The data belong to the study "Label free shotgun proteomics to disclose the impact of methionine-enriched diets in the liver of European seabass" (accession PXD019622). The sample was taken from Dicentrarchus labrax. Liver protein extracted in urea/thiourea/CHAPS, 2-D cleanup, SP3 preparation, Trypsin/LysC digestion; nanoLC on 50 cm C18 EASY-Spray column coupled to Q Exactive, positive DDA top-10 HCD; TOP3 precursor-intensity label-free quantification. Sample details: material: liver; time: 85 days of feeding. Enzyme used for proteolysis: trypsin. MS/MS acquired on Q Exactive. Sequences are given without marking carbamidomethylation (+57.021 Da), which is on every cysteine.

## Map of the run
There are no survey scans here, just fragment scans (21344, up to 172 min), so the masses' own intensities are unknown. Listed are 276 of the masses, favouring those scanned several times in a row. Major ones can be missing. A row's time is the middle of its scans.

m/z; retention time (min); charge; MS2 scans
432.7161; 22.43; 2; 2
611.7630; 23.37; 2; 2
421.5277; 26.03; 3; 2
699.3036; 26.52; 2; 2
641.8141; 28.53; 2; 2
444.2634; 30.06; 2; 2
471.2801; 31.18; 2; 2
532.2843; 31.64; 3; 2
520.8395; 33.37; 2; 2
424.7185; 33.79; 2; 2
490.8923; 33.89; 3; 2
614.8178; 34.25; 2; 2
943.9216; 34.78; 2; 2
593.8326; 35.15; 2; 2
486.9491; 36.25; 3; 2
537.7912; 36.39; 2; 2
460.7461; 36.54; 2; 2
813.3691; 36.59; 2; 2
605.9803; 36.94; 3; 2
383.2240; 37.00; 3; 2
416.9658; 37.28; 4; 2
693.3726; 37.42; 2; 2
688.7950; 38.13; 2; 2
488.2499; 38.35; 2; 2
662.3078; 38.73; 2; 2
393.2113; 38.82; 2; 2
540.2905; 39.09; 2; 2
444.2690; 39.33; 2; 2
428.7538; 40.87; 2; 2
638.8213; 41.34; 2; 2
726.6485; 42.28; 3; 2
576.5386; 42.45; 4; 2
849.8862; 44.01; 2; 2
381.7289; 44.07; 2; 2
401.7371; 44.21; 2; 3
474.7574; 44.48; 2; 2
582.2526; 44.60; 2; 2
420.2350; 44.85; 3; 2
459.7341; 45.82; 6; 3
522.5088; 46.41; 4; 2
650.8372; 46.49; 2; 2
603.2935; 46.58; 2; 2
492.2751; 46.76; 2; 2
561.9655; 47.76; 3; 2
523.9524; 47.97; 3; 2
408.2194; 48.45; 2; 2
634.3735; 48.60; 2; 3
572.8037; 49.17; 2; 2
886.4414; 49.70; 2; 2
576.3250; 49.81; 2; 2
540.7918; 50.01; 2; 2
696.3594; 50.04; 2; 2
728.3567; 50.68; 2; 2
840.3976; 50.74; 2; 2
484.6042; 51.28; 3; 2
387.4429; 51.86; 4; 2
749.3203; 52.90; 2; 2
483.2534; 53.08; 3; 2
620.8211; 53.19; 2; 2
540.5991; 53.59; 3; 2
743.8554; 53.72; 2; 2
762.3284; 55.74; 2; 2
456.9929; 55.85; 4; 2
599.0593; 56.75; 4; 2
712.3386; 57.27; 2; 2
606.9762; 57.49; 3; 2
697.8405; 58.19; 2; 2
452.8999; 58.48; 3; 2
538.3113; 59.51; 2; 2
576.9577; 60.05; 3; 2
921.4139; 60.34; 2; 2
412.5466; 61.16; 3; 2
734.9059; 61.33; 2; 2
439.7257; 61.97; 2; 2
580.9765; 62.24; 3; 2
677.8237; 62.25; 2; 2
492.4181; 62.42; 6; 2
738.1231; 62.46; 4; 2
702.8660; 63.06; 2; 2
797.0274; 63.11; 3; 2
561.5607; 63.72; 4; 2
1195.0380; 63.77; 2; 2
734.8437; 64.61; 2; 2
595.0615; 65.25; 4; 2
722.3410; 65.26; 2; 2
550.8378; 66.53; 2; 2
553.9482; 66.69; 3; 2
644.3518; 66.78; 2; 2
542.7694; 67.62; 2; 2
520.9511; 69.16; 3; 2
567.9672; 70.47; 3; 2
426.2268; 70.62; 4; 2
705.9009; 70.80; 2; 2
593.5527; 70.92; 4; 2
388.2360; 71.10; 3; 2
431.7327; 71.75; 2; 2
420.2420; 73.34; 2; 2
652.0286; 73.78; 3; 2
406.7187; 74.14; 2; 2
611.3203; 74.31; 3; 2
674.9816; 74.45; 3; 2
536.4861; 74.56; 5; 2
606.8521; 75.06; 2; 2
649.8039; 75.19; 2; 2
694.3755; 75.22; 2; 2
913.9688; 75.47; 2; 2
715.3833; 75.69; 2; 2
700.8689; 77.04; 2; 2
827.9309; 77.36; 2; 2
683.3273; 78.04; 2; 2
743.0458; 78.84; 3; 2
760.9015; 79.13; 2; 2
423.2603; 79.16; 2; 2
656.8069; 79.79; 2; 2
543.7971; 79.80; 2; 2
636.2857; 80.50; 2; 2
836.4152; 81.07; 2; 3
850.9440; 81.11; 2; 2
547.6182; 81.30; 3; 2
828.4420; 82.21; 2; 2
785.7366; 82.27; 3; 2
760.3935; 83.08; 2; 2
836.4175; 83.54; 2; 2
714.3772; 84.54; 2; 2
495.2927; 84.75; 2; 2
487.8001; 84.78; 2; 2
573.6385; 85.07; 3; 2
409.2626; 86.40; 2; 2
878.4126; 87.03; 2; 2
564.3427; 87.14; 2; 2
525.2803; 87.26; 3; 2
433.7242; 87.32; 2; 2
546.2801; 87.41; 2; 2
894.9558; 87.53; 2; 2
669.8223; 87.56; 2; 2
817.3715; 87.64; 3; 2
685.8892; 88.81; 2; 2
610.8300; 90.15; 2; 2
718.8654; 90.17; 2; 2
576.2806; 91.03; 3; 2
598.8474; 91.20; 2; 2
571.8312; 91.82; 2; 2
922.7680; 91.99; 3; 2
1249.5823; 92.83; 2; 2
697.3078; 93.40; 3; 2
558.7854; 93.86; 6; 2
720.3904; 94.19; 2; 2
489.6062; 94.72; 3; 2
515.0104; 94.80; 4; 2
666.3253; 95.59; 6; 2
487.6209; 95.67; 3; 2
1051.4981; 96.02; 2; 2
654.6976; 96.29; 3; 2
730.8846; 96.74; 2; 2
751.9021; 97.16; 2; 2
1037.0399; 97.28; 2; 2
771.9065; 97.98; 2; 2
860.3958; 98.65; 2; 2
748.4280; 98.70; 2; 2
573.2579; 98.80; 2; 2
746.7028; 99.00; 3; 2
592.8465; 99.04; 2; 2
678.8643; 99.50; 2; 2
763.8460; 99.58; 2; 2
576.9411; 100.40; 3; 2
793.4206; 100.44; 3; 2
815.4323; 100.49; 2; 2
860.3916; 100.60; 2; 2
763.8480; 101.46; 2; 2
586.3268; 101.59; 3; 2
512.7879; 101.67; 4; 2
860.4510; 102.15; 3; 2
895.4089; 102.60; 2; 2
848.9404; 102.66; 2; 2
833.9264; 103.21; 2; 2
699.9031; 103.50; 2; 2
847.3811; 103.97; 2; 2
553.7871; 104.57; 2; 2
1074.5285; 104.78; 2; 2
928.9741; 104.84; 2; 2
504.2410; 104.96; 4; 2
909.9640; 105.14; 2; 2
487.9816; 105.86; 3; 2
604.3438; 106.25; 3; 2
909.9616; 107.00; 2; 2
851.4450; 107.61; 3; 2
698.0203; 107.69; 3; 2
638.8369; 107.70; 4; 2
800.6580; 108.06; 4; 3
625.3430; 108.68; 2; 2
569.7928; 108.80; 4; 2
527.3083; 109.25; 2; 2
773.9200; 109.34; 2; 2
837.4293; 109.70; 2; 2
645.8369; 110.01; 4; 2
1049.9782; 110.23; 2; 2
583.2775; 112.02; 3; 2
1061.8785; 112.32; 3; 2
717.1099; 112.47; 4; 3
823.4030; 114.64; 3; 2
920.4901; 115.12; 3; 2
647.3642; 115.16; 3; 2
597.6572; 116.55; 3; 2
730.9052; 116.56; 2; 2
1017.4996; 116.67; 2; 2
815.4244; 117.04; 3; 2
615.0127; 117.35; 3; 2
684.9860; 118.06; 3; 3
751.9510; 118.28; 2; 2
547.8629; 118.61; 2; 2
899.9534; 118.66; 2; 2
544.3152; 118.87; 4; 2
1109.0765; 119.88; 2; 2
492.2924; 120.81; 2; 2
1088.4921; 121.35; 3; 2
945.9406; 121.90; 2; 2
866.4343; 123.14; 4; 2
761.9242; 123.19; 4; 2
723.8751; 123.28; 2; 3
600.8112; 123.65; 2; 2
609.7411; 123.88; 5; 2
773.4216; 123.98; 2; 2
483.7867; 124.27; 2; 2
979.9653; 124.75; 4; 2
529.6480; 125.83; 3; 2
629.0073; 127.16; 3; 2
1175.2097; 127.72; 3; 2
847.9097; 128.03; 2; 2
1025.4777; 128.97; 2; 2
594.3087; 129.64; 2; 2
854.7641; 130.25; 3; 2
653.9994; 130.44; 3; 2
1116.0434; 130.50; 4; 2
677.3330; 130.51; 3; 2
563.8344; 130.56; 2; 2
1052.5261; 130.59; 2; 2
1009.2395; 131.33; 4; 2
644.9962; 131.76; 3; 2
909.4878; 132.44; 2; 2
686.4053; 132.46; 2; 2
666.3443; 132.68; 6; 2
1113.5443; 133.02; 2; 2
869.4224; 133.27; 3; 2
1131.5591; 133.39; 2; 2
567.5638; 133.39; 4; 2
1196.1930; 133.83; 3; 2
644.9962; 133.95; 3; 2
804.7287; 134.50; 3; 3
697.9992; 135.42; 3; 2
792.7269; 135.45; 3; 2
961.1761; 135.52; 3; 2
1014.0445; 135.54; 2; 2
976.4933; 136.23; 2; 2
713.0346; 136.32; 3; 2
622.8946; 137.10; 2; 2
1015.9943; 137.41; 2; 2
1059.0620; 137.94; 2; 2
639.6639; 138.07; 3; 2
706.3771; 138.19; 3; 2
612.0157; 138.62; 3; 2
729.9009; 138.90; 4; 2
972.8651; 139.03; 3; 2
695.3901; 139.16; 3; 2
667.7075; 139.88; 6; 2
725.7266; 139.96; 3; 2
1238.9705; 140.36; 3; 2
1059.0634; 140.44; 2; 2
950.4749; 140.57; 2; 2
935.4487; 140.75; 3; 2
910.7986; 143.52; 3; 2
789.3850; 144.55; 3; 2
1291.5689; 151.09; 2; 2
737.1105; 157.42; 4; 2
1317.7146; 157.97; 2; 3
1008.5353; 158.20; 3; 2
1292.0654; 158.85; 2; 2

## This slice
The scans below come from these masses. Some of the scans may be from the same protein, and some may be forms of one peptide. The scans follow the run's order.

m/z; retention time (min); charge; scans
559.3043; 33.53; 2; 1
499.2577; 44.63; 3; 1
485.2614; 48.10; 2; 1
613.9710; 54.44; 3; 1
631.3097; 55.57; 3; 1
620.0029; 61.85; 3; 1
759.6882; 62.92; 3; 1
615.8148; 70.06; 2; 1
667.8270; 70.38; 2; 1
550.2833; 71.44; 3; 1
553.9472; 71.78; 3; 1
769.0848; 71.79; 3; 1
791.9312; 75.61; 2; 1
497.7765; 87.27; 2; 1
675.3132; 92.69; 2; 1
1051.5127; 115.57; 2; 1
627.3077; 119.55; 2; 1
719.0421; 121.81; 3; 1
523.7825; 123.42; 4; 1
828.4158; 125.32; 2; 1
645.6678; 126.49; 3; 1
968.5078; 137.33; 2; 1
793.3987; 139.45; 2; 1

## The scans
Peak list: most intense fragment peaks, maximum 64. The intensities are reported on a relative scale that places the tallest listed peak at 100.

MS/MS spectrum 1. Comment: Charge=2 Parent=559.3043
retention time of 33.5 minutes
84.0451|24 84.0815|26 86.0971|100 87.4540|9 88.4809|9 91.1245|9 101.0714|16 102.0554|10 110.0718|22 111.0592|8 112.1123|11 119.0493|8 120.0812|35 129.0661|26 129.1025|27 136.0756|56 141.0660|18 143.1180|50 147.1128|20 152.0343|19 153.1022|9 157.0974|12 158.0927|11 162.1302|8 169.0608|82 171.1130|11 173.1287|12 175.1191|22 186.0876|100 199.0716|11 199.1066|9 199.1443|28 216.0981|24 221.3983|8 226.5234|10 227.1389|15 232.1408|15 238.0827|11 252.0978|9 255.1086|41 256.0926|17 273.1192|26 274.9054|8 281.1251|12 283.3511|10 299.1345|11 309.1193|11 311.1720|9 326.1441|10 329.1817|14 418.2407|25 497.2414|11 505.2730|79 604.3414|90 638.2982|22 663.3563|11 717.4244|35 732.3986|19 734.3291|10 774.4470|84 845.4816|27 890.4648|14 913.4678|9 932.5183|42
Ion assignments: y1 at 175.1191, y2 at 232.1408, y4 at 418.2407, y5 at 505.2730, y6 at 604.3414, y7 at 717.4244, y8 at 774.4470, y9 at 845.4816, y10 at 932.5183, b2 at 186.0876, b3 at 273.1192, b2-NH3 at 169.0608, b3-H2O at 255.1086, b3-NH3 at 256.0926, b4-H2O at 326.1441, a2 at 158.0927, int(AG) at 129.0661, int(VG-CO) at 129.1025, int(GL-CO) at 143.1180, int(VG) at 157.0974, int(GL) at 171.1130, int(QS) at 216.0981, int(SAGL) at 329.1817, Q-NH3 immonium at 84.0451, L/I immonium at 86.0971, Q immonium at 101.0714
Putative peptide: GQSAGLVSSVGR
Confidence: secure
Protein: Inter-alpha-trypsin inhibitor heavy chain 3b, tandem duplicate 1 (LOC127372346, A0A8P4KPX1)

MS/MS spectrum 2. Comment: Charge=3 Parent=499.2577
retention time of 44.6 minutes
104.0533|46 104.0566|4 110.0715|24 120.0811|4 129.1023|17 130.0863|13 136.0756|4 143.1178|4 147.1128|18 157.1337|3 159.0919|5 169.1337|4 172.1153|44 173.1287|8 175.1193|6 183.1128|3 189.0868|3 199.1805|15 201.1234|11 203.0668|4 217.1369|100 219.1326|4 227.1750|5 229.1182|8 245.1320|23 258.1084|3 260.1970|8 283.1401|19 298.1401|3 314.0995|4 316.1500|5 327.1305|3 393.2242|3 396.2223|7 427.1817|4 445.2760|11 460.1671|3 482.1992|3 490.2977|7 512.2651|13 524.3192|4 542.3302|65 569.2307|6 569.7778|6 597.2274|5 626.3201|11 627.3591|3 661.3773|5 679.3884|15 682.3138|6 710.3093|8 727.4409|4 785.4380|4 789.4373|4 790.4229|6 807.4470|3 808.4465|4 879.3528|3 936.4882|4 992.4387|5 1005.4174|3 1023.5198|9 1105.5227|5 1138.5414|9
Ion assignments: y1 at 147.1128, y2 at 260.1970, y4 at 445.2760, y5 at 542.3302, y6 at 679.3884, y7 at 807.4470, y8 at 936.4882, y9 at 1023.5198, y9^2 at 512.2651, y10 at 1138.5414, y10^2 at 569.7778, y11^2 at 626.3201, b2 at 245.1320, y1-H2O at 129.1023, y1-NH3 at 130.0863, y7-NH3 at 790.4229, a2 at 217.1369, int(LL-CO) at 199.1805, int(LD-CO) at 201.1234, int(DS) at 203.0668, int(LL) at 227.1750, int(LD) at 229.1182, int(EQ) at 258.1084, int(PGQ) at 283.1401, int(LDS-H2O) at 298.1401, int(LDS) at 316.1500, int(PGQL) at 396.2223, int(DSEQ) at 460.1671, int(SEQH) at 482.1992, M immonium at 104.0533, H immonium at 110.0715
Putative peptide: MLLDSEQHPGQLK
Confidence: secure
Protein: Pyrroline-5-carboxylate reductase (pycr1b, A0A8C4GR59)

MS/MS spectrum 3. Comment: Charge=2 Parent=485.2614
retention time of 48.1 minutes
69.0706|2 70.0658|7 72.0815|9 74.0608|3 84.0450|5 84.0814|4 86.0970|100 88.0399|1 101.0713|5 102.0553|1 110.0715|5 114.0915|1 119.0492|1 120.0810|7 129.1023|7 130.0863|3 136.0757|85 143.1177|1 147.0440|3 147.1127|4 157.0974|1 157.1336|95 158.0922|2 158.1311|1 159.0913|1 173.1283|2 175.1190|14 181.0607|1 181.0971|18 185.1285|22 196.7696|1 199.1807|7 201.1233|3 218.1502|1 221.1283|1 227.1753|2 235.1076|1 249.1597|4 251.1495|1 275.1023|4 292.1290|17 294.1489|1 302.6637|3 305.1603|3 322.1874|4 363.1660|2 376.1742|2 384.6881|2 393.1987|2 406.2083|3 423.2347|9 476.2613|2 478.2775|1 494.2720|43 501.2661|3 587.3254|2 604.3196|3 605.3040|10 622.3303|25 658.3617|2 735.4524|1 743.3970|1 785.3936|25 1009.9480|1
Ion assignments: y1 at 175.1190, y2 at 322.1874, y3 at 423.2347, y4 at 494.2720, y5 at 622.3303, y6 at 785.3936, y6^2 at 393.1987, b2 at 185.1285, y1-NH3 at 158.0922, y2-NH3 at 305.1603, y3-NH3 at 406.2083, y4-H2O at 476.2613, y5-H2O at 604.3196, y5-NH3 at 605.3040, y5-H2O^2 at 302.6637, y6-NH3^2 at 384.6881, a2 at 157.1336, int(YQ) at 292.1290, int(YQA) at 363.1660, T immonium at 74.0608, Q-NH3 immonium at 84.0450, L/I immonium at 86.0970, Q immonium at 101.0713, F immonium at 120.0810, Y immonium at 136.0757
Putative peptide: AIYQATFR
Confidence: secure
Protein: Proteasome subunit beta (A0A8C4NR21)

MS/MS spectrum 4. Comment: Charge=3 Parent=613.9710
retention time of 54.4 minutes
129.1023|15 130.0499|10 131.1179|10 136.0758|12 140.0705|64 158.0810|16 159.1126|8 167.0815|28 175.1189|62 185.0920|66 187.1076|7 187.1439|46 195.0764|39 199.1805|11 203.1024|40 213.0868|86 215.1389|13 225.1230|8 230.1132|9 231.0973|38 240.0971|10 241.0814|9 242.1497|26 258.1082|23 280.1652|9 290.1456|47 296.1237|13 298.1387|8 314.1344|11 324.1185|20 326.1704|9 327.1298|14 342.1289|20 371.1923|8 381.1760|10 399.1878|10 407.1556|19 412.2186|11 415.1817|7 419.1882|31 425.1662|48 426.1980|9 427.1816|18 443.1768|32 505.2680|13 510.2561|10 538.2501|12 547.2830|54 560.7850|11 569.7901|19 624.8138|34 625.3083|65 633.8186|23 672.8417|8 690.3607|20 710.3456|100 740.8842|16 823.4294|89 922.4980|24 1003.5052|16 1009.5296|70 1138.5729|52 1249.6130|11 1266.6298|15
Ion assignments: y1 at 175.1189, y2 at 290.1456, y3 at 419.1882, y4 at 547.2830, y5 at 710.3456, y6 at 823.4294, y6^2 at 412.2186, y7 at 922.4980, y8 at 1009.5296, y8^2 at 505.2680, y9 at 1138.5729, y9^2 at 569.7901, y10 at 1266.6298, y10^2 at 633.8186, y11^2 at 690.3607, y12^2 at 740.8842, b2 at 231.0973, y9-H2O^2 at 560.7850, y10-NH3 at 1249.6130, y10-H2O^2 at 624.8138, y10-NH3^2 at 625.3083, b2-H2O at 213.0868, b3-H2O at 342.1289, b4-H2O at 443.1768, a2 at 203.1024, int(SV-CO) at 159.1126, int(SV) at 187.1076, int(TL-CO) at 187.1439, int(TL) at 215.1389, int(QE-CO) at 230.1132, int(QE-H2O) at 240.0971, int(LQ) at 242.1497, int(QE) at 258.1082, int(LQE) at 371.1923, Y immonium at 136.0758
Putative peptide: ETETLQESVLYKEDR
Confidence: secure
Protein: Palmitoyl-protein thioesterase 1 (ppt1, A0A8P4GG57)

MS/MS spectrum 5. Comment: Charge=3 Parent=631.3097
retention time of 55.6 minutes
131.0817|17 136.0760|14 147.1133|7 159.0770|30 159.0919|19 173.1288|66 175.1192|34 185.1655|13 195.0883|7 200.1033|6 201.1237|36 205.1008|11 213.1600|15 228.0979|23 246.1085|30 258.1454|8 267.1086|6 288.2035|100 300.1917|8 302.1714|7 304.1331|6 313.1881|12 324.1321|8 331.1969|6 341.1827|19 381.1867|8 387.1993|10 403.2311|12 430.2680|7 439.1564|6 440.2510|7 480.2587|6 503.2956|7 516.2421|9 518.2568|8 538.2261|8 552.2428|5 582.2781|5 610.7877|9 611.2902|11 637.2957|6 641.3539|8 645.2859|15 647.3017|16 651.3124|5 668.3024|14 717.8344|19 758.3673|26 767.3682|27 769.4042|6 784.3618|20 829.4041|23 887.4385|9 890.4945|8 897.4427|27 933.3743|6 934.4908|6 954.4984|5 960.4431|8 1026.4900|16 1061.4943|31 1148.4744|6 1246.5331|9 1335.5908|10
Ion assignments: y1 at 175.1192, y2 at 288.2035, y3 at 403.2311, y4 at 518.2568, y5 at 647.3017, y6 at 784.3618, y7 at 897.4427, y8 at 1026.4900, y9^2 at 582.2781, y10^2 at 610.7877, y11 at 1335.5908, y11^2 at 668.3024, y12^2 at 717.8344, y13^2 at 767.3682, b2 at 159.0770, b3 at 246.1085, y13-H2O^2 at 758.3673, b3-H2O at 228.0979, b4-H2O at 341.1827, b5-H2O at 440.2510, a2 at 131.0817, int(SI-CO) at 173.1288, int(IV-CO) at 185.1655, int(GH) at 195.0883, int(SI) at 201.1237, int(IV) at 213.1600, int(GSI) at 258.1454, int(HE) at 267.1086, int(SIV) at 300.1917, int(GHE) at 324.1321, int(DGHE) at 439.1564, y10^2+i at 611.2902
Putative peptide: TGSIVVDGHELHEDDLR
Confidence: secure
Protein: Isoleucine--tRNA ligase, cytoplasmic (iars1, A0A8C4EP23)

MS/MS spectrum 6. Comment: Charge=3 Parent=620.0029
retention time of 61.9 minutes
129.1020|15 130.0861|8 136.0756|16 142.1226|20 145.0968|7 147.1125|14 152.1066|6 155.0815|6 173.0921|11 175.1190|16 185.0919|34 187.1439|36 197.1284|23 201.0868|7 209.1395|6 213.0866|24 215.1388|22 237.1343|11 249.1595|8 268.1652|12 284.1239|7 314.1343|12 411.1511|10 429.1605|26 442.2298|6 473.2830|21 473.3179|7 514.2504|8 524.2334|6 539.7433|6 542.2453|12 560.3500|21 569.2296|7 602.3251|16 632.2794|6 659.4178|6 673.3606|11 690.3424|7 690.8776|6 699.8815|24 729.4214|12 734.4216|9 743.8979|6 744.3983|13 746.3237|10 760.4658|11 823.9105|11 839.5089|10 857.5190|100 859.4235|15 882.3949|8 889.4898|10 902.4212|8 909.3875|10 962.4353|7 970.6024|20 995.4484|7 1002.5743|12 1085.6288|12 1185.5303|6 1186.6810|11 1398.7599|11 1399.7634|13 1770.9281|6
Ion assignments: y1 at 147.1125, y4 at 473.3179, y5 at 560.3500, y6 at 659.4178, y7 at 760.4658, y8 at 857.5190, y9 at 970.6024, y10 at 1085.6288, y11 at 1186.6810, y13 at 1398.7599, y13^2 at 699.8815, b2 at 215.1388, y1-H2O at 129.1020, y1-NH3 at 130.0861, y8-H2O at 839.5089, y13-H2O^2 at 690.8776, b2-H2O at 197.1284, b3-H2O at 268.1652, b5-H2O at 442.2298, a2 at 187.1439, int(TA-CO) at 145.0968, int(TA-H2O) at 155.0815, int(TA) at 173.0921, int(SP) at 185.0919, int(PD) at 213.0866, int(PDT) at 314.1343, int(PDTD) at 429.1605, int(PDTDL) at 542.2453, y13+i at 1399.7634
Putative peptide: ITASSPDTDLPTVSGLRK
Confidence: secure
Protein: Pyrroline-5-carboxylate reductase (pycr1b, A0A8C4GR59)

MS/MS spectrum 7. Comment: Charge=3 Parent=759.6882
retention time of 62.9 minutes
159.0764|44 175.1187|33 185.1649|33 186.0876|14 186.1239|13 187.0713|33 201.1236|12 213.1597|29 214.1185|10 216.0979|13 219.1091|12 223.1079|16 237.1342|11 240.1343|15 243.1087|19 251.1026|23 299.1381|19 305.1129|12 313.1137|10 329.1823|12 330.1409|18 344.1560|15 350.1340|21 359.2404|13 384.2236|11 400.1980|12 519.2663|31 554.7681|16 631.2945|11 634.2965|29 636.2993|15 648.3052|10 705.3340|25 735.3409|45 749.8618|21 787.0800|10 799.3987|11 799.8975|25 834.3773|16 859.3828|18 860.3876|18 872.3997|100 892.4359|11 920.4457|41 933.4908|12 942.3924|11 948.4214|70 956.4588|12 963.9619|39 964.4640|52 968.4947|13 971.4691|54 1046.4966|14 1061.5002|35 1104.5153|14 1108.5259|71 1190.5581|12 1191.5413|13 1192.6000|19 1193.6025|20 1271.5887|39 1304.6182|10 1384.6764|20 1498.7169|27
Ion assignments: y1 at 175.1187, y4 at 519.2663, y5 at 648.3052, y6 at 735.3409, y7 at 872.3997, y8 at 971.4691, y9 at 1108.5259, y9^2 at 554.7681, y10 at 1271.5887, y10^2 at 636.2993, y11 at 1384.6764, y12 at 1498.7169, y12^2 at 749.8618, y13^2 at 799.3987, y16^2 at 920.4457, y17^2 at 963.9619, b2 at 187.0713, b3 at 350.1340, a2 at 159.0764, int(GQ) at 186.0876, int(VN-CO) at 186.1239, int(VN) at 214.1185, int(YS-CO) at 223.1079, int(HV) at 237.1342, int(GGQ) at 243.1087, int(YS) at 251.1026, int(SGGQ) at 330.1409, int(YHV) at 400.1980, y13^2+i at 799.8975, y17^2+i at 964.4640
Putative peptide: DAYSGGQVNLYHVHSEGWTR with an M+1 precursor
Confidence: secure
Protein: Proteasome subunit beta (A0A8C4NR21)

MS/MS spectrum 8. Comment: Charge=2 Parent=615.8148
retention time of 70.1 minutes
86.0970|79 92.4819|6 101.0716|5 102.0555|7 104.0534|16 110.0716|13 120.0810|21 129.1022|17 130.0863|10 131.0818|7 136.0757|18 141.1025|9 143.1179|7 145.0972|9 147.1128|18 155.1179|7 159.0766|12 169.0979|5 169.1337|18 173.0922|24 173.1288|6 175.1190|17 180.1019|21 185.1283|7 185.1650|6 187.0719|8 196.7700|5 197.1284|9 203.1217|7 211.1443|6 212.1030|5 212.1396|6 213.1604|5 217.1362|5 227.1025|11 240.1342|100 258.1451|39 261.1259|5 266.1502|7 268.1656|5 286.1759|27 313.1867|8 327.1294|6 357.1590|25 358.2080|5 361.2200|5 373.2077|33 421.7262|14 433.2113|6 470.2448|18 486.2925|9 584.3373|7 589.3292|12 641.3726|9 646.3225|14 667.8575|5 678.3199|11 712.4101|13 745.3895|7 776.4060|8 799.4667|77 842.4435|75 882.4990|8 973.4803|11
Ion assignments: y1 at 147.1128, y3 at 373.2077, y4 at 486.2925, y5 at 646.3225, y6 at 745.3895, y7 at 842.4435, y7^2 at 421.7262, y8 at 973.4803, b2 at 159.0766, b3 at 258.1451, y1-H2O at 129.1022, y1-NH3 at 130.0863, b3-H2O at 240.1342, a2 at 131.0818, int(PV-CO) at 169.1337, int(PV) at 197.1284, int(LP) at 211.1443, int(PE) at 227.1025, int(PVC) at 357.1590, int(PVCL) at 470.2448, L/I immonium at 86.0970, E immonium at 102.0555, M immonium at 104.0534
Putative peptide: ASVMPVCLPEK
Confidence: secure
Protein: Vitamin K-dependent protein C (A0A8C4GQZ9)

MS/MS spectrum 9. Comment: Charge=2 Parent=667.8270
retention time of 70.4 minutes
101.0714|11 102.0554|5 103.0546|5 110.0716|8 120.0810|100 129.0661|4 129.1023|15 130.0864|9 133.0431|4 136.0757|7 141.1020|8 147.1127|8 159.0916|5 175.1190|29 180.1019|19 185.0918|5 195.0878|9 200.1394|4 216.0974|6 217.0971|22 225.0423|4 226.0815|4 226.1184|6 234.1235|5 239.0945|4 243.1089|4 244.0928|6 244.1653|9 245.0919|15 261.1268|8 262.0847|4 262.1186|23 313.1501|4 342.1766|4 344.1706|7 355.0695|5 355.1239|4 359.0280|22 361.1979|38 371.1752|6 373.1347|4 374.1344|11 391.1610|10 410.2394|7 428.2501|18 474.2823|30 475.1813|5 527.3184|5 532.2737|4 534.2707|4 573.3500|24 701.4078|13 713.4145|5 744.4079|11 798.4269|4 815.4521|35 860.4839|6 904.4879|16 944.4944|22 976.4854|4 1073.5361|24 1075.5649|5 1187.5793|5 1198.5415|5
Ion assignments: y1 at 175.1190, y2 at 361.1979, y3 at 474.2823, y4 at 573.3500, y5 at 701.4078, y6 at 815.4521, y7 at 944.4944, y8 at 1073.5361, y9 at 1187.5793, b2 at 262.1186, b3 at 391.1610, y2-NH3 at 344.1706, y6-NH3 at 798.4269, b2-NH3 at 245.0919, b3-NH3 at 374.1344, a2 at 234.1235, int(NE-CO) at 216.0974, int(NE-H2O) at 226.0815, int(NQ) at 243.1089, int(NE) at 244.0928, int(NQV) at 342.1766, int(NEE-H2O) at 355.1239, int(NEE) at 373.1347, Q immonium at 101.0714, E immonium at 102.0554, F immonium at 120.0810, W immonium at 159.0916
Putative peptide: FNEENQVIWR
Confidence: secure
Protein: Acyl-coenzyme A thioesterase 4 (LOC127353894, A0A8C4ESF6)

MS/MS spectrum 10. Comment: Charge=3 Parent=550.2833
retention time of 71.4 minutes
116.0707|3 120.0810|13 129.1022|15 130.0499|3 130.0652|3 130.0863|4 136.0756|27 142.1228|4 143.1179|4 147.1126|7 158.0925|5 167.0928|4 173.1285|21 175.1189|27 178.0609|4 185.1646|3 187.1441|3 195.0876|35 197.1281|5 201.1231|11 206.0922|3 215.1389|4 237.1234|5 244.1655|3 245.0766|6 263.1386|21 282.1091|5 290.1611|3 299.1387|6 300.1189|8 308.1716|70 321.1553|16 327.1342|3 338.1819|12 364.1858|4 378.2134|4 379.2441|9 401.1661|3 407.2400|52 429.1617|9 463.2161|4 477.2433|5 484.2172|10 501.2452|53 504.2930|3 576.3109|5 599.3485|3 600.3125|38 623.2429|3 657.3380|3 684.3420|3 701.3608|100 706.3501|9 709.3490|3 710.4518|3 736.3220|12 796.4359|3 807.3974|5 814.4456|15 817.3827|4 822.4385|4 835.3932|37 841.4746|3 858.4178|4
Ion assignments: y1 at 175.1189, y2 at 338.1819, y3 at 501.2452, y4 at 600.3125, y5 at 701.3608, y6 at 814.4456, b2 at 195.0876, b3 at 308.1716, b4 at 407.2400, b5 at 504.2930, b7 at 706.3501, b8 at 835.3932, y1-NH3 at 158.0925, y2-NH3 at 321.1553, y3-NH3 at 484.2172, y6-H2O at 796.4359, b3-H2O at 290.1611, b8-H2O at 817.3827, a2 at 167.0928, a4 at 379.2441, a8 at 807.3974, int(TV-CO) at 173.1285, int(IT-CO) at 187.1441, int(VP) at 197.1281, int(TV) at 201.1231, int(IT) at 215.1389, int(DE) at 245.0766, int(VY) at 263.1386, int(PSD-H2O) at 282.1091, int(YY-CO) at 299.1387, int(PSD) at 300.1189, int(YY) at 327.1342, int(TVY) at 364.1858, int(PSDE) at 429.1617, Y immonium at 136.0756
Putative peptide: GHLVPSDEITVYYR
Confidence: secure
Protein: Isoleucine--tRNA ligase, cytoplasmic (iars1, A0A8C4EP23)

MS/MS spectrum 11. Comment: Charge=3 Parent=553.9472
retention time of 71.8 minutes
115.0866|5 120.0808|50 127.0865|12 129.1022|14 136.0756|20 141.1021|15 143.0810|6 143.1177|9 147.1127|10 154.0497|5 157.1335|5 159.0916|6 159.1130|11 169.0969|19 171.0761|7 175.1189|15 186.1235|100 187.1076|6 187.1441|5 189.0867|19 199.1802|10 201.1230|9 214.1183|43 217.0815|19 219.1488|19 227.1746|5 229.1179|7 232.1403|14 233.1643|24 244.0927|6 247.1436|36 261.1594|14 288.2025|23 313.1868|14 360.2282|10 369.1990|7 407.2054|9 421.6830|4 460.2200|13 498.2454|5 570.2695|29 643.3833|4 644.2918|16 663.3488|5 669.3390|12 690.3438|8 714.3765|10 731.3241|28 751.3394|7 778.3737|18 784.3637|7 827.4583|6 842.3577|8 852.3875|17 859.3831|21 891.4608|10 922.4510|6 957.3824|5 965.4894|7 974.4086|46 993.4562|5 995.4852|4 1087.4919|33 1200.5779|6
Ion assignments: y1 at 175.1189, y2 at 232.1403, y3 at 369.1990, y6 at 644.2918, y7 at 731.3241, y8 at 859.3831, y9 at 974.4086, y10 at 1087.4919, y11 at 1200.5779, b2 at 214.1183, b3 at 313.1868, y8-NH3 at 842.3577, y8-NH3^2 at 421.6830, y9-NH3 at 957.3824, a2 at 186.1235, int(II-CO) at 199.1802, int(ID-CO) at 201.1230, int(VF-CO) at 219.1488, int(II) at 227.1746, int(ID) at 229.1179, int(FI-CO) at 233.1643, int(DQ) at 244.0927, int(VF) at 247.1436, int(FI) at 261.1594, int(VFI) at 360.2282, F immonium at 120.0808
Putative peptide: NVVFIIDQSGSMHGR
Confidence: secure
Protein: Inter-alpha-trypsin inhibitor heavy chain 3b, tandem duplicate 1 (LOC127372346, A0A8P4KPX1)

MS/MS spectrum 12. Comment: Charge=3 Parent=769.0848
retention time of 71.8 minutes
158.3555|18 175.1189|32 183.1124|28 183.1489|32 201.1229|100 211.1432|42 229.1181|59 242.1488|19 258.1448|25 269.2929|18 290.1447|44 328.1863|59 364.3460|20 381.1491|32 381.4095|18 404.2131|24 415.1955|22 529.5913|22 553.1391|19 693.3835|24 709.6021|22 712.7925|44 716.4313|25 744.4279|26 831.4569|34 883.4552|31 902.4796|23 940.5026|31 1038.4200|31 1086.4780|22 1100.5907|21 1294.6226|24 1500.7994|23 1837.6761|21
Ion assignments: y6 at 716.4313, y7 at 831.4569, y12^2 at 693.3835, y13 at 1500.7994, y15^2 at 883.4552, b2 at 229.1181, b3 at 328.1863, y2-NH3 at 258.1448, b8-H2O at 902.4796, a2 at 201.1229, int(HQD) at 381.1491
Putative peptide: EVVVIHQDPESLKDIQSLQK
Confidence: probable
Protein: a variant or close relative of Isoleucine--tRNA ligase, cytoplasmic (iars1, A0A8C4EP23)

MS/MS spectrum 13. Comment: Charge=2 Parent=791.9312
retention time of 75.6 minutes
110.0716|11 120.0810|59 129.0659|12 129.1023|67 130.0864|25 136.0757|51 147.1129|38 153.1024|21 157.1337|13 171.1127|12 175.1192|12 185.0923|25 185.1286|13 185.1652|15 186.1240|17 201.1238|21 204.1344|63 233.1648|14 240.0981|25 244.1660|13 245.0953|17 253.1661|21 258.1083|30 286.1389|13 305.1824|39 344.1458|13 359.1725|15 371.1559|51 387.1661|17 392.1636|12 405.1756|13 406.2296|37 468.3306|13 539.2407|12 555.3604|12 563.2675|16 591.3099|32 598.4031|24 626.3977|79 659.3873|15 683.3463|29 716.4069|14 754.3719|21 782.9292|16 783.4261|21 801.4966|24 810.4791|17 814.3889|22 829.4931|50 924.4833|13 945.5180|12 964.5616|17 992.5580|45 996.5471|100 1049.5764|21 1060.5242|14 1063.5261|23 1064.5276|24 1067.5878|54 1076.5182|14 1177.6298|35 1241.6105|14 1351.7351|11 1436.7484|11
Ion assignments: y1 at 147.1129, y2 at 204.1344, y3 at 305.1824, y4 at 406.2296, y6 at 591.3099, y7 at 754.3719, y9 at 924.4833, b5 at 659.3873, b6 at 716.4069, b7 at 829.4931, b8 at 992.5580, b9 at 1049.5764, b10 at 1177.6298, b13 at 1436.7484, y1-H2O at 129.1023, y1-NH3 at 130.0864, y2-H2O at 186.1240, b2-NH3 at 253.1661, a7 at 801.4966, a8 at 964.5616, prec-H2O^2 at 782.9292, prec-NH3^2 at 783.4261, F immonium at 120.0810, Y immonium at 136.0757
Putative peptide: LRELFGLYGQTTGK
Confidence: secure
Protein: small monomeric GTPase (sar1b, A0A8P4GLV9)

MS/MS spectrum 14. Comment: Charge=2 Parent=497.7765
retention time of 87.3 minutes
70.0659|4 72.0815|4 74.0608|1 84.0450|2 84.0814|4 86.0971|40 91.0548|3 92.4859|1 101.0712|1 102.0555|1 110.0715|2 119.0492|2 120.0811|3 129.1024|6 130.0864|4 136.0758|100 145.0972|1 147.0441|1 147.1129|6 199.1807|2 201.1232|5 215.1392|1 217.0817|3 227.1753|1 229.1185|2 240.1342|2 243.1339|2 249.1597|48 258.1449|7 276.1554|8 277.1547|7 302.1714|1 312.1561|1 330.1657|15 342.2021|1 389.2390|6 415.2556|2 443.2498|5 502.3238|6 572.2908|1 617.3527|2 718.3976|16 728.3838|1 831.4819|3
Ion assignments: y1 at 147.1129, y2 at 276.1554, y3 at 389.2390, y4 at 502.3238, y5 at 617.3527, y6 at 718.3976, y7 at 831.4819, b2 at 277.1547, y1-H2O at 129.1024, y1-NH3 at 130.0864, y2-H2O at 258.1449, a2 at 249.1597, int(LL-CO) at 199.1807, int(DL-CO) at 201.1232, int(LT) at 215.1392, int(TD) at 217.0817, int(LL) at 227.1753, int(DL) at 229.1185, int(LE) at 243.1339, int(LTD-H2O) at 312.1561, int(LTD) at 330.1657, int(DLL) at 342.2021, int(LTDL) at 443.2498, T immonium at 74.0608, E-H2O immonium at 84.0450, K-NH3 immonium at 84.0814, L/I immonium at 86.0971, E immonium at 102.0555, Y immonium at 136.0758
Putative peptide: YLTDLLEK
Confidence: secure
Protein: Ethanolamine-phosphate phospho-lyase (A0A8C4I5X6)

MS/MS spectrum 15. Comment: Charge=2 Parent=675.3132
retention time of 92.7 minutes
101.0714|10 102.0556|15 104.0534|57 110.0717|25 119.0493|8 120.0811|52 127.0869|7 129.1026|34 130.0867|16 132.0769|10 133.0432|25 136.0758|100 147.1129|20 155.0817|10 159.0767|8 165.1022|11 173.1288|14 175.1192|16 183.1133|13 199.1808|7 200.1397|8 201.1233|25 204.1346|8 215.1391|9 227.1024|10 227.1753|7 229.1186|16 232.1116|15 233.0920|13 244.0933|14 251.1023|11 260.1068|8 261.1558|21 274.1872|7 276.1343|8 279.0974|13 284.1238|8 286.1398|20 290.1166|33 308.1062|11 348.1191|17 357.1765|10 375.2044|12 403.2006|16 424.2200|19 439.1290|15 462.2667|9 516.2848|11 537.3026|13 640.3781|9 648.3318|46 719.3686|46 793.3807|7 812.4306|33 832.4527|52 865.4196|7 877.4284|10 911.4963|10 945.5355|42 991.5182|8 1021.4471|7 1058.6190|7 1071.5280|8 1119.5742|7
Ion assignments: y1 at 147.1129, y2 at 204.1346, y3 at 261.1558, y4 at 424.2200, y5 at 537.3026, y7 at 812.4306, y8 at 911.4963, y9 at 1071.5280, b2 at 279.0974, b3 at 439.1290, y1-H2O at 129.1026, y1-NH3 at 130.0867, y6-NH3 at 648.3318, a2 at 251.1023, int(VFQ) at 375.2044, Q immonium at 101.0714, F immonium at 120.0811, C(cam) immonium at 133.0432, Y immonium at 136.0758
Putative peptide: YDCVFQLYGGK
Confidence: secure
Protein: a variant or close relative of MHC class Ia antigen (Dila-UA, G9BBU6)

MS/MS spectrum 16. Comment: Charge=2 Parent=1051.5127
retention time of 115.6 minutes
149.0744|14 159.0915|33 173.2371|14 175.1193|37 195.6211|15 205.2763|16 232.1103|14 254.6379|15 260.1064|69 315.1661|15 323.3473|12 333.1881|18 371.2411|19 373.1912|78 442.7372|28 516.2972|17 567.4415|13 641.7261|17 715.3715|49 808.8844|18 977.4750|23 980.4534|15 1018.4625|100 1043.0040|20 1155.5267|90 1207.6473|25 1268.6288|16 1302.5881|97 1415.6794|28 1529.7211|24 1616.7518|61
Ion assignments: y1 at 175.1193, y3 at 371.2411, y6 at 715.3715, y9 at 1018.4625, y10 at 1155.5267, y11 at 1302.5881, y12 at 1415.6794, y13 at 1529.7211, y14 at 1616.7518, y14^2 at 808.8844, b2 at 260.1064, b3 at 373.1912, y17-NH3^2 at 977.4750, a2 at 232.1103, prec-NH3^2 at 1043.0040, int(LSN) at 315.1661
Putative peptide: MQLLSNLFHGMDENTPVR
Confidence: secure
Protein: Eukaryotic translation initiation factor 3 subunit M (EIF3M, A0A8P4KPK7)

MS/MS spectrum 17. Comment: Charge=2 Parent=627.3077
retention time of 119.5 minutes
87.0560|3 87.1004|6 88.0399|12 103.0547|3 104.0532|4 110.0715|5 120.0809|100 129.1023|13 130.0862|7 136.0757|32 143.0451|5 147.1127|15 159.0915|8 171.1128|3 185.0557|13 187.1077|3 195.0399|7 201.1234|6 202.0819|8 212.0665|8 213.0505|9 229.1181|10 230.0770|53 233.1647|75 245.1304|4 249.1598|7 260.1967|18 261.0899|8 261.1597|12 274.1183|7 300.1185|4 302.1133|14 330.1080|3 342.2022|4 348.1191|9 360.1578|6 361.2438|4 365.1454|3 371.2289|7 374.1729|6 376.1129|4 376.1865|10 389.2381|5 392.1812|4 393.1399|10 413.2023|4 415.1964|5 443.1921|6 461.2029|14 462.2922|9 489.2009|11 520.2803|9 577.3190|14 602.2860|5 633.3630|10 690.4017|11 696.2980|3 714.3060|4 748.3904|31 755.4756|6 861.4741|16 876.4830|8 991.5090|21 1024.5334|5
Ion assignments: y1 at 147.1127, y2 at 260.1967, y3 at 389.2381, y4 at 520.2803, y5 at 633.3630, y6 at 748.3904, y7 at 861.4741, y8 at 1024.5334, b2 at 230.0770, b3 at 393.1399, y1-H2O at 129.1023, y1-NH3 at 130.0862, y3-H2O at 371.2289, b2-H2O at 212.0665, b2-NH3 at 213.0505, b3-NH3 at 376.1129, b4-NH3 at 489.2009, a1 at 88.0399, a2 at 202.0819, a3 at 365.1454, int(IDL) at 342.2022, int(DLM) at 360.1578, int(LME) at 374.1729, int(YID) at 392.1812, N immonium at 87.0560, M immonium at 104.0532, Y immonium at 136.0757
Putative peptide: DNYIDLMELK
Confidence: secure
Protein: EF-hand domain-containing protein (efhd2, A0A8P4KKH4)
Apparently also in the isolation window: FIDWIDTTIK, charge 2, m/z 626.33; its peaks: b2 at 261.1597, y3 at 361.2438, b3 at 376.1865, y4 at 462.2922, y5 at 577.3190, y6 at 690.4017, y7 at 876.4830, y8 at 991.5090

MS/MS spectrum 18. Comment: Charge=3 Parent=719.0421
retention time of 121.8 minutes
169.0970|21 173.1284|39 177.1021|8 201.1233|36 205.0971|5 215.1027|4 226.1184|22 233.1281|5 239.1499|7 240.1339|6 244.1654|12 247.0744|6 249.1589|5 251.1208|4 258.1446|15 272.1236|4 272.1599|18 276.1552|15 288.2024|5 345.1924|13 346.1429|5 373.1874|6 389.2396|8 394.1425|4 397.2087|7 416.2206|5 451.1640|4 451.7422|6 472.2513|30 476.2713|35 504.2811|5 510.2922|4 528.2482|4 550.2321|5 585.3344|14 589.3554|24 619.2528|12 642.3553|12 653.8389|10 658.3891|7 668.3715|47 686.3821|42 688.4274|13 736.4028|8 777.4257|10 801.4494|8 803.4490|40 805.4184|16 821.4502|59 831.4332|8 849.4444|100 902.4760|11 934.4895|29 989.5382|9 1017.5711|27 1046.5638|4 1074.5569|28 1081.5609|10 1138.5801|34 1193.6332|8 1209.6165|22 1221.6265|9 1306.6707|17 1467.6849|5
Ion assignments: y2 at 276.1552, y3 at 389.2396, y4 at 476.2713, y5 at 589.3554, y6 at 688.4274, y7 at 803.4490, y8 at 934.4895, y9 at 1081.5609, y10 at 1138.5801, y11 at 1209.6165, y12 at 1306.6707, y12^2 at 653.8389, b4 at 472.2513, b5 at 585.3344, b6 at 686.3821, b7 at 849.4444, b10 at 1074.5569, b11 at 1221.6265, b13 at 1467.6849, y2-H2O at 258.1446, b2-NH3 at 239.1499, b6-H2O at 668.3715, b7-H2O at 831.4332, b7-H2O^2 at 416.2206, a6 at 658.3891, a7 at 821.4502, a10 at 1046.5638, a11 at 1193.6332, int(PA) at 169.0970, int(IS-CO) at 173.1284, int(GF-CO) at 177.1021, int(IS) at 201.1233, int(GF) at 205.0971, int(DV) at 215.1027, int(PAG) at 226.1184, int(MD) at 247.0744, int(MDV) at 346.1429, int(PAGF) at 373.1874, int(FMD) at 394.1425, int(GFMD) at 451.1640, int(PAGFMD) at 619.2528
Putative peptide: VRTDITYPAGFMDVISIEK
Confidence: secure
Protein: Ribosomal protein S4 X-linked (rps4x, A0A8P4GPS9)

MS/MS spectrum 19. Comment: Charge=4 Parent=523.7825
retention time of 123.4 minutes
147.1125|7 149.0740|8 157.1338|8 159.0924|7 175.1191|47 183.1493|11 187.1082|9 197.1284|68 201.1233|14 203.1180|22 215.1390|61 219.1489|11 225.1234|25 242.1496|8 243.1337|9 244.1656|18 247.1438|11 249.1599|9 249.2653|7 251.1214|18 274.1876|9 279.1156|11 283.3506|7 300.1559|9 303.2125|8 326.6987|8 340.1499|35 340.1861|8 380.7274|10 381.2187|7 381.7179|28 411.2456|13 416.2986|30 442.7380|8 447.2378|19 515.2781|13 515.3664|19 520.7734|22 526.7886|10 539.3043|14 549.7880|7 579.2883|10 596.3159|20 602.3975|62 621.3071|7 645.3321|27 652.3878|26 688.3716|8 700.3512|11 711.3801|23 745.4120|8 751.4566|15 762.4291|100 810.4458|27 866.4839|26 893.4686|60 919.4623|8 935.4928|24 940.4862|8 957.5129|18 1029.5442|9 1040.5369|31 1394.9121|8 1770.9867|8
Ion assignments: y1 at 175.1191, y2 at 303.2125, y3 at 416.2986, y4 at 515.3664, y5 at 602.3975, y6 at 762.4291, y6^2 at 381.7179, y7 at 893.4686, y7^2 at 447.2378, y8 at 1040.5369, y8^2 at 520.7734, b2 at 243.1337, b6 at 711.3801, b9^2 at 526.7886, b2-H2O at 225.1234, b3-NH3 at 340.1499, b5-H2O at 596.3159, b8-H2O at 935.4928, a2 at 215.1390, int(SV) at 187.1082, int(VF-CO) at 219.1489, int(VF) at 247.1438, int(FM-CO) at 251.1214, int(FM) at 279.1156, int(PLE) at 340.1861
Putative peptide: ELNTRPLEVFMCSVLKR
Confidence: secure
Protein: small monomeric GTPase (sar1b, A0A8P4GLV9)

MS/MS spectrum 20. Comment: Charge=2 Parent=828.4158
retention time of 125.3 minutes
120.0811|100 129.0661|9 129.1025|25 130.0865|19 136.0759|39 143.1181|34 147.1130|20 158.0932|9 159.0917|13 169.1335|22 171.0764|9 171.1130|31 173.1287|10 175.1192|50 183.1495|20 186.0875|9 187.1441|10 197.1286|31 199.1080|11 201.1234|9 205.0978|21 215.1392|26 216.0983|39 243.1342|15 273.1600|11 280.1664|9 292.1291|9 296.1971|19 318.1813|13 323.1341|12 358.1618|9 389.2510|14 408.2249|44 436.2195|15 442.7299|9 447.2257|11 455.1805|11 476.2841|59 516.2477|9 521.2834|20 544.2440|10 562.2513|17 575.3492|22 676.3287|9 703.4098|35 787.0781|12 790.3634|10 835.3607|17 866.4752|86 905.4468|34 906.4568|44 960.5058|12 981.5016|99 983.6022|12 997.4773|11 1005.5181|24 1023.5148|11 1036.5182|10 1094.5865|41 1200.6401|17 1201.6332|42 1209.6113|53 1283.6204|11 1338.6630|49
Ion assignments: y1 at 175.1192, y3 at 389.2510, y4 at 476.2841, y5 at 575.3492, y6 at 703.4098, y7 at 866.4752, y8 at 981.5016, y9 at 1094.5865, y10 at 1209.6113, y11 at 1338.6630, b2 at 205.0978, b3 at 318.1813, b4 at 447.2257, b5 at 562.2513, b7 at 790.3634, y1-NH3 at 158.0932, b5-H2O at 544.2440, int(GI-CO) at 143.1181, int(GI) at 171.1130, int(SL-CO) at 173.1287, int(LT-CO) at 187.1441, int(LT-H2O) at 197.1286, int(SL) at 201.1234, int(LT) at 215.1392, int(IE) at 243.1342, int(YQ) at 292.1291, int(IED) at 358.1618, F immonium at 120.0811, Y immonium at 136.0759
Putative peptide: FGIEDLDYQVSLTR
Confidence: secure
Protein: Phosphatidylinositol 5-phosphate 4-kinase type-2 gamma (A0A8C4IMA5)

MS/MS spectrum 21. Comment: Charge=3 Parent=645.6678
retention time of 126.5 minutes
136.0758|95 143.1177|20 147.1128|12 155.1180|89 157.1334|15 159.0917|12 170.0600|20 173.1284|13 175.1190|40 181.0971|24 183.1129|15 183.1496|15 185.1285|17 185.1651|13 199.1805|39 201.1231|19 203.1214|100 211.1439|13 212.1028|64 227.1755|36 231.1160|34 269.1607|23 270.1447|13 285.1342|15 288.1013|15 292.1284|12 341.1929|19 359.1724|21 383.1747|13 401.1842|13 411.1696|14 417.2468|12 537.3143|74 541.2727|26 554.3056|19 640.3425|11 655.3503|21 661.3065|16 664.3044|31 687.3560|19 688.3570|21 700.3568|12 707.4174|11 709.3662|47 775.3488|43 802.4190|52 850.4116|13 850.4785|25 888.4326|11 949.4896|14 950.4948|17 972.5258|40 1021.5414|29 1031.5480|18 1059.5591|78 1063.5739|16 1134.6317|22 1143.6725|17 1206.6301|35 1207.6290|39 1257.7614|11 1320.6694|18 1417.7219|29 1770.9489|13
Ion assignments: y1 at 175.1190, y3 at 417.2468, y4 at 554.3056, y5 at 655.3503, y6 at 802.4190, y8 at 972.5258, y9 at 1059.5591, y10 at 1206.6301, y11 at 1320.6694, y12 at 1417.7219, y12^2 at 709.3662, b2 at 231.1160, y12-H2O^2 at 700.3568, a2 at 203.1214, int(FSG) at 292.1284, int(PNF) at 359.1724, y10+i at 1207.6290
Putative peptide: VMSSLPNFSGIFTHLER
Confidence: secure
Protein: QKI, KH domain containing, RNA binding 2 (qki2, A0A8C4ITC6)

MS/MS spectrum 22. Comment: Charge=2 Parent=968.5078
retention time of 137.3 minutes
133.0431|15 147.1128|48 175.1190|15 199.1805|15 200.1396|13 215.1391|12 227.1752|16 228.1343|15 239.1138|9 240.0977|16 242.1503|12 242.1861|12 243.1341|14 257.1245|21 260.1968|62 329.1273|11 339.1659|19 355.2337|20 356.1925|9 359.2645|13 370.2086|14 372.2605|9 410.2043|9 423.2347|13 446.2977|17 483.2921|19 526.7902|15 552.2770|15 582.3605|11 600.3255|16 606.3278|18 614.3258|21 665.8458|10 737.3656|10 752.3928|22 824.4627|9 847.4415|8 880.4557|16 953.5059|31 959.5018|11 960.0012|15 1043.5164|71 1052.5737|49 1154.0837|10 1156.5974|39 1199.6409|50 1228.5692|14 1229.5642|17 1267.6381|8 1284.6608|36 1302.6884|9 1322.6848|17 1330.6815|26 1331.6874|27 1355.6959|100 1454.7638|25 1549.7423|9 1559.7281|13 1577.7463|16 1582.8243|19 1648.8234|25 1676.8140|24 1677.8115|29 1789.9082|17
Compared with scan 19, the neutral mass is about 156.10 Da lighter. Shared peaks include that scan's b2 and b9^2. Moved by the same mass: that scan's y2 to 147.1128 (y1 here), y3 to 260.1968 (y2 here), y4 to 359.2645 (y3 here), y5 to 446.2977 (y4 here), y6 to 606.3278 (y5 here).
Ion assignments: y1 at 147.1128, y2 at 260.1968, y3 at 359.2645, y4 at 446.2977, y5 at 606.3278, y6 at 737.3656, y11 at 1322.6848, y14^2 at 847.4415, b2 at 243.1341, b5 at 614.3258, b7 at 824.4627, b8 at 953.5059, b9 at 1052.5737, b9^2 at 526.7902, b10 at 1199.6409, b10^2 at 600.3255, b11 at 1330.6815, b11^2 at 665.8458, b13 at 1577.7463, b14 at 1676.8140, b15 at 1789.9082, y2-H2O at 242.1861, b3-H2O at 339.1659, b13-H2O at 1559.7281, a2 at 215.1391, a11 at 1302.6884, a13 at 1549.7423, a14 at 1648.8234, prec-H2O^2 at 959.5018, prec-NH3^2 at 960.0012, int(LN-CO) at 200.1396, int(LN) at 228.1343, C(cam) immonium at 133.0431, b11+i at 1331.6874, b14+i at 1677.8115
Putative peptide: ELNTRPLEVFMCSVLK
Confidence: secure
Protein: small monomeric GTPase (sar1b, A0A8P4GLV9)
Apparently also in the isolation window: LLQQVAQIYQSIEFTR, charge 2, m/z 969.03; its peaks: y1 at 175.1190, b2 at 227.1752, b3 at 355.2337, y3 at 423.2347, b4 at 483.2921, y4 at 552.2770, b5 at 582.3605, y6 at 752.3928, y7 at 880.4557, y8 at 1043.5164, y9 at 1156.5974, y10 at 1284.6608, y11 at 1355.6959, y12 at 1454.7638, y13 at 1582.8243

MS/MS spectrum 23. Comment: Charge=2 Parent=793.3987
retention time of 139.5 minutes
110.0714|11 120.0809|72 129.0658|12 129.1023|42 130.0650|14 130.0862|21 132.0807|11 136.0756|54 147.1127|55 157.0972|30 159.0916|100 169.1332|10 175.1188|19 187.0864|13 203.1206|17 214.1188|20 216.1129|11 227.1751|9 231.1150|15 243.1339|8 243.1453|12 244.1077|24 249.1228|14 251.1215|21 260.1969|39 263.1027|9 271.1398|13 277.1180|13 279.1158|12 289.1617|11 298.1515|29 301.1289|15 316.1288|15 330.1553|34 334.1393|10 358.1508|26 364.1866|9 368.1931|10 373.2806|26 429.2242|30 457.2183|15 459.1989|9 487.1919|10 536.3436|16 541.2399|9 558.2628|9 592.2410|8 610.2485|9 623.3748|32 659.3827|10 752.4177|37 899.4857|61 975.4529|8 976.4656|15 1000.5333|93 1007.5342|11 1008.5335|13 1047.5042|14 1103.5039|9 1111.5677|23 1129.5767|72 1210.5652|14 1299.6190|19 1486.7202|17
Ion assignments: y1 at 147.1127, y2 at 260.1969, y3 at 373.2806, y4 at 536.3436, y5 at 623.3748, y6 at 752.4177, y7 at 899.4857, y8 at 1000.5333, y9 at 1129.5767, y13 at 1486.7202, b2 at 157.0972, b3 at 214.1188, b4 at 271.1398, b5 at 457.2183, y1-NH3 at 130.0862, y9-H2O at 1111.5677, a2 at 129.1023, a4 at 243.1453, a5 at 429.2242, int(GW-CO) at 216.1129, int(LL) at 227.1751, int(TF-H2O) at 231.1150, int(GW) at 244.1077, int(TF) at 249.1228, int(FE) at 277.1180, int(GGW) at 301.1289, int(WE) at 316.1288, int(GGGW) at 358.1508, int(SYL) at 364.1866, F immonium at 120.0809, Y immonium at 136.0756, W immonium at 159.0916
Putative peptide: VGGGWETFESYLLK
Confidence: secure
Protein: Growth arrest-specific 2a (A0A8P4KTK0)
Apparently also in the isolation window: AGANVMQTFTFYASDDKLENR, charge 3, m/z 793.37; its peaks: b2 at 129.0658, y1 at 175.1188, y2 at 289.1617, y5 at 659.3827, y8 at 976.4656, y9 at 1047.5042, y10 at 1210.5652

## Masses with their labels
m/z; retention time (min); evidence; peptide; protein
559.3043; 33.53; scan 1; GQSAGLVSSVGR; Inter-alpha-trypsin inhibitor heavy chain 3b, tandem duplicate 1 (A0A8P4KPX1)
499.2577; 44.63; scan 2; MLLDSEQHPGQLK; pycr1b
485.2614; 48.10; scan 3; AIYQATFR; Proteasome subunit beta (A0A8C4NR21)
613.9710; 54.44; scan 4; ETETLQESVLYKEDR; ppt1
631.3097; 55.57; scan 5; TGSIVVDGHELHEDDLR; iars1
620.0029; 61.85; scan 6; ITASSPDTDLPTVSGLRK; pycr1b
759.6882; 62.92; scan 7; DAYSGGQVNLYHVHSEGWTR with an M+1 precursor; Proteasome subunit beta (A0A8C4NR21)
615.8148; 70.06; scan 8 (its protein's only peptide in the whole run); ASVMPVCLPEK; Vitamin K-dependent protein C (A0A8C4GQZ9) (rests on one peptide)
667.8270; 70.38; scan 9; FNEENQVIWR; Acyl-coenzyme A thioesterase 4 (A0A8C4ESF6)
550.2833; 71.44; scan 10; GHLVPSDEITVYYR; iars1
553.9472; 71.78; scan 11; NVVFIIDQSGSMHGR; Inter-alpha-trypsin inhibitor heavy chain 3b, tandem duplicate 1 (A0A8P4KPX1)
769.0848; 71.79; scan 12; EVVVIHQDPESLKDIQSLQK; a variant or close relative of iars1
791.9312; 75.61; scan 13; LRELFGLYGQTTGK; sar1b
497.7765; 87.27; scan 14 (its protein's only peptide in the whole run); YLTDLLEK; Ethanolamine-phosphate phospho-lyase (A0A8C4I5X6) (rests on one peptide)
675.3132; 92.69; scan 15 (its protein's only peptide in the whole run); YDCVFQLYGGK; a variant or close relative of Dila-UA (rests on one peptide)
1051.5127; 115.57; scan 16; MQLLSNLFHGMDENTPVR; EIF3M
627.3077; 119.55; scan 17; DNYIDLMELK; efhd2
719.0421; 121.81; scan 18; VRTDITYPAGFMDVISIEK; rps4x
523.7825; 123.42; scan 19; ELNTRPLEVFMCSVLKR; sar1b
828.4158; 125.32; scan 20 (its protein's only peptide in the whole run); FGIEDLDYQVSLTR; Phosphatidylinositol 5-phosphate 4-kinase type-2 gamma (A0A8C4IMA5) (rests on one peptide)
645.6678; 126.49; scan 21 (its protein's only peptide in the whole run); VMSSLPNFSGIFTHLER; qki2 (rests on one peptide)
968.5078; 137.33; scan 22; ELNTRPLEVFMCSVLK; sar1b
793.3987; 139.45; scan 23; VGGGWETFESYLLK; Growth arrest-specific 2a (A0A8P4KTK0)

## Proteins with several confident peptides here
- Scans 1 and 11: 2 peptides of Inter-alpha-trypsin inhibitor heavy chain 3b, tandem duplicate 1 (LOC127372346, A0A8P4KPX1). These scans cover residues 106-117 and 268-282 of its 919 residues.
- Scans 2 and 6: 2 peptides of Pyrroline-5-carboxylate reductase (pycr1b, A0A8C4GR59). These scans cover residues 44-61 and 230-242 of its 337 residues.
- Scans 3 and 7: 2 peptides of Proteasome subunit beta (A0A8C4NR21). These scans cover residues 245-272 of its 289 residues.
- Scans 5, 10 and 12: 3 peptides of Isoleucine--tRNA ligase, cytoplasmic (iars1, A0A8C4EP23) or of its close relatives.
- Scans 13, 19 and 22: 3 peptides of small monomeric GTPase (sar1b, A0A8P4GLV9). These scans cover residues 147-160 and 167-183 of its 198 residues.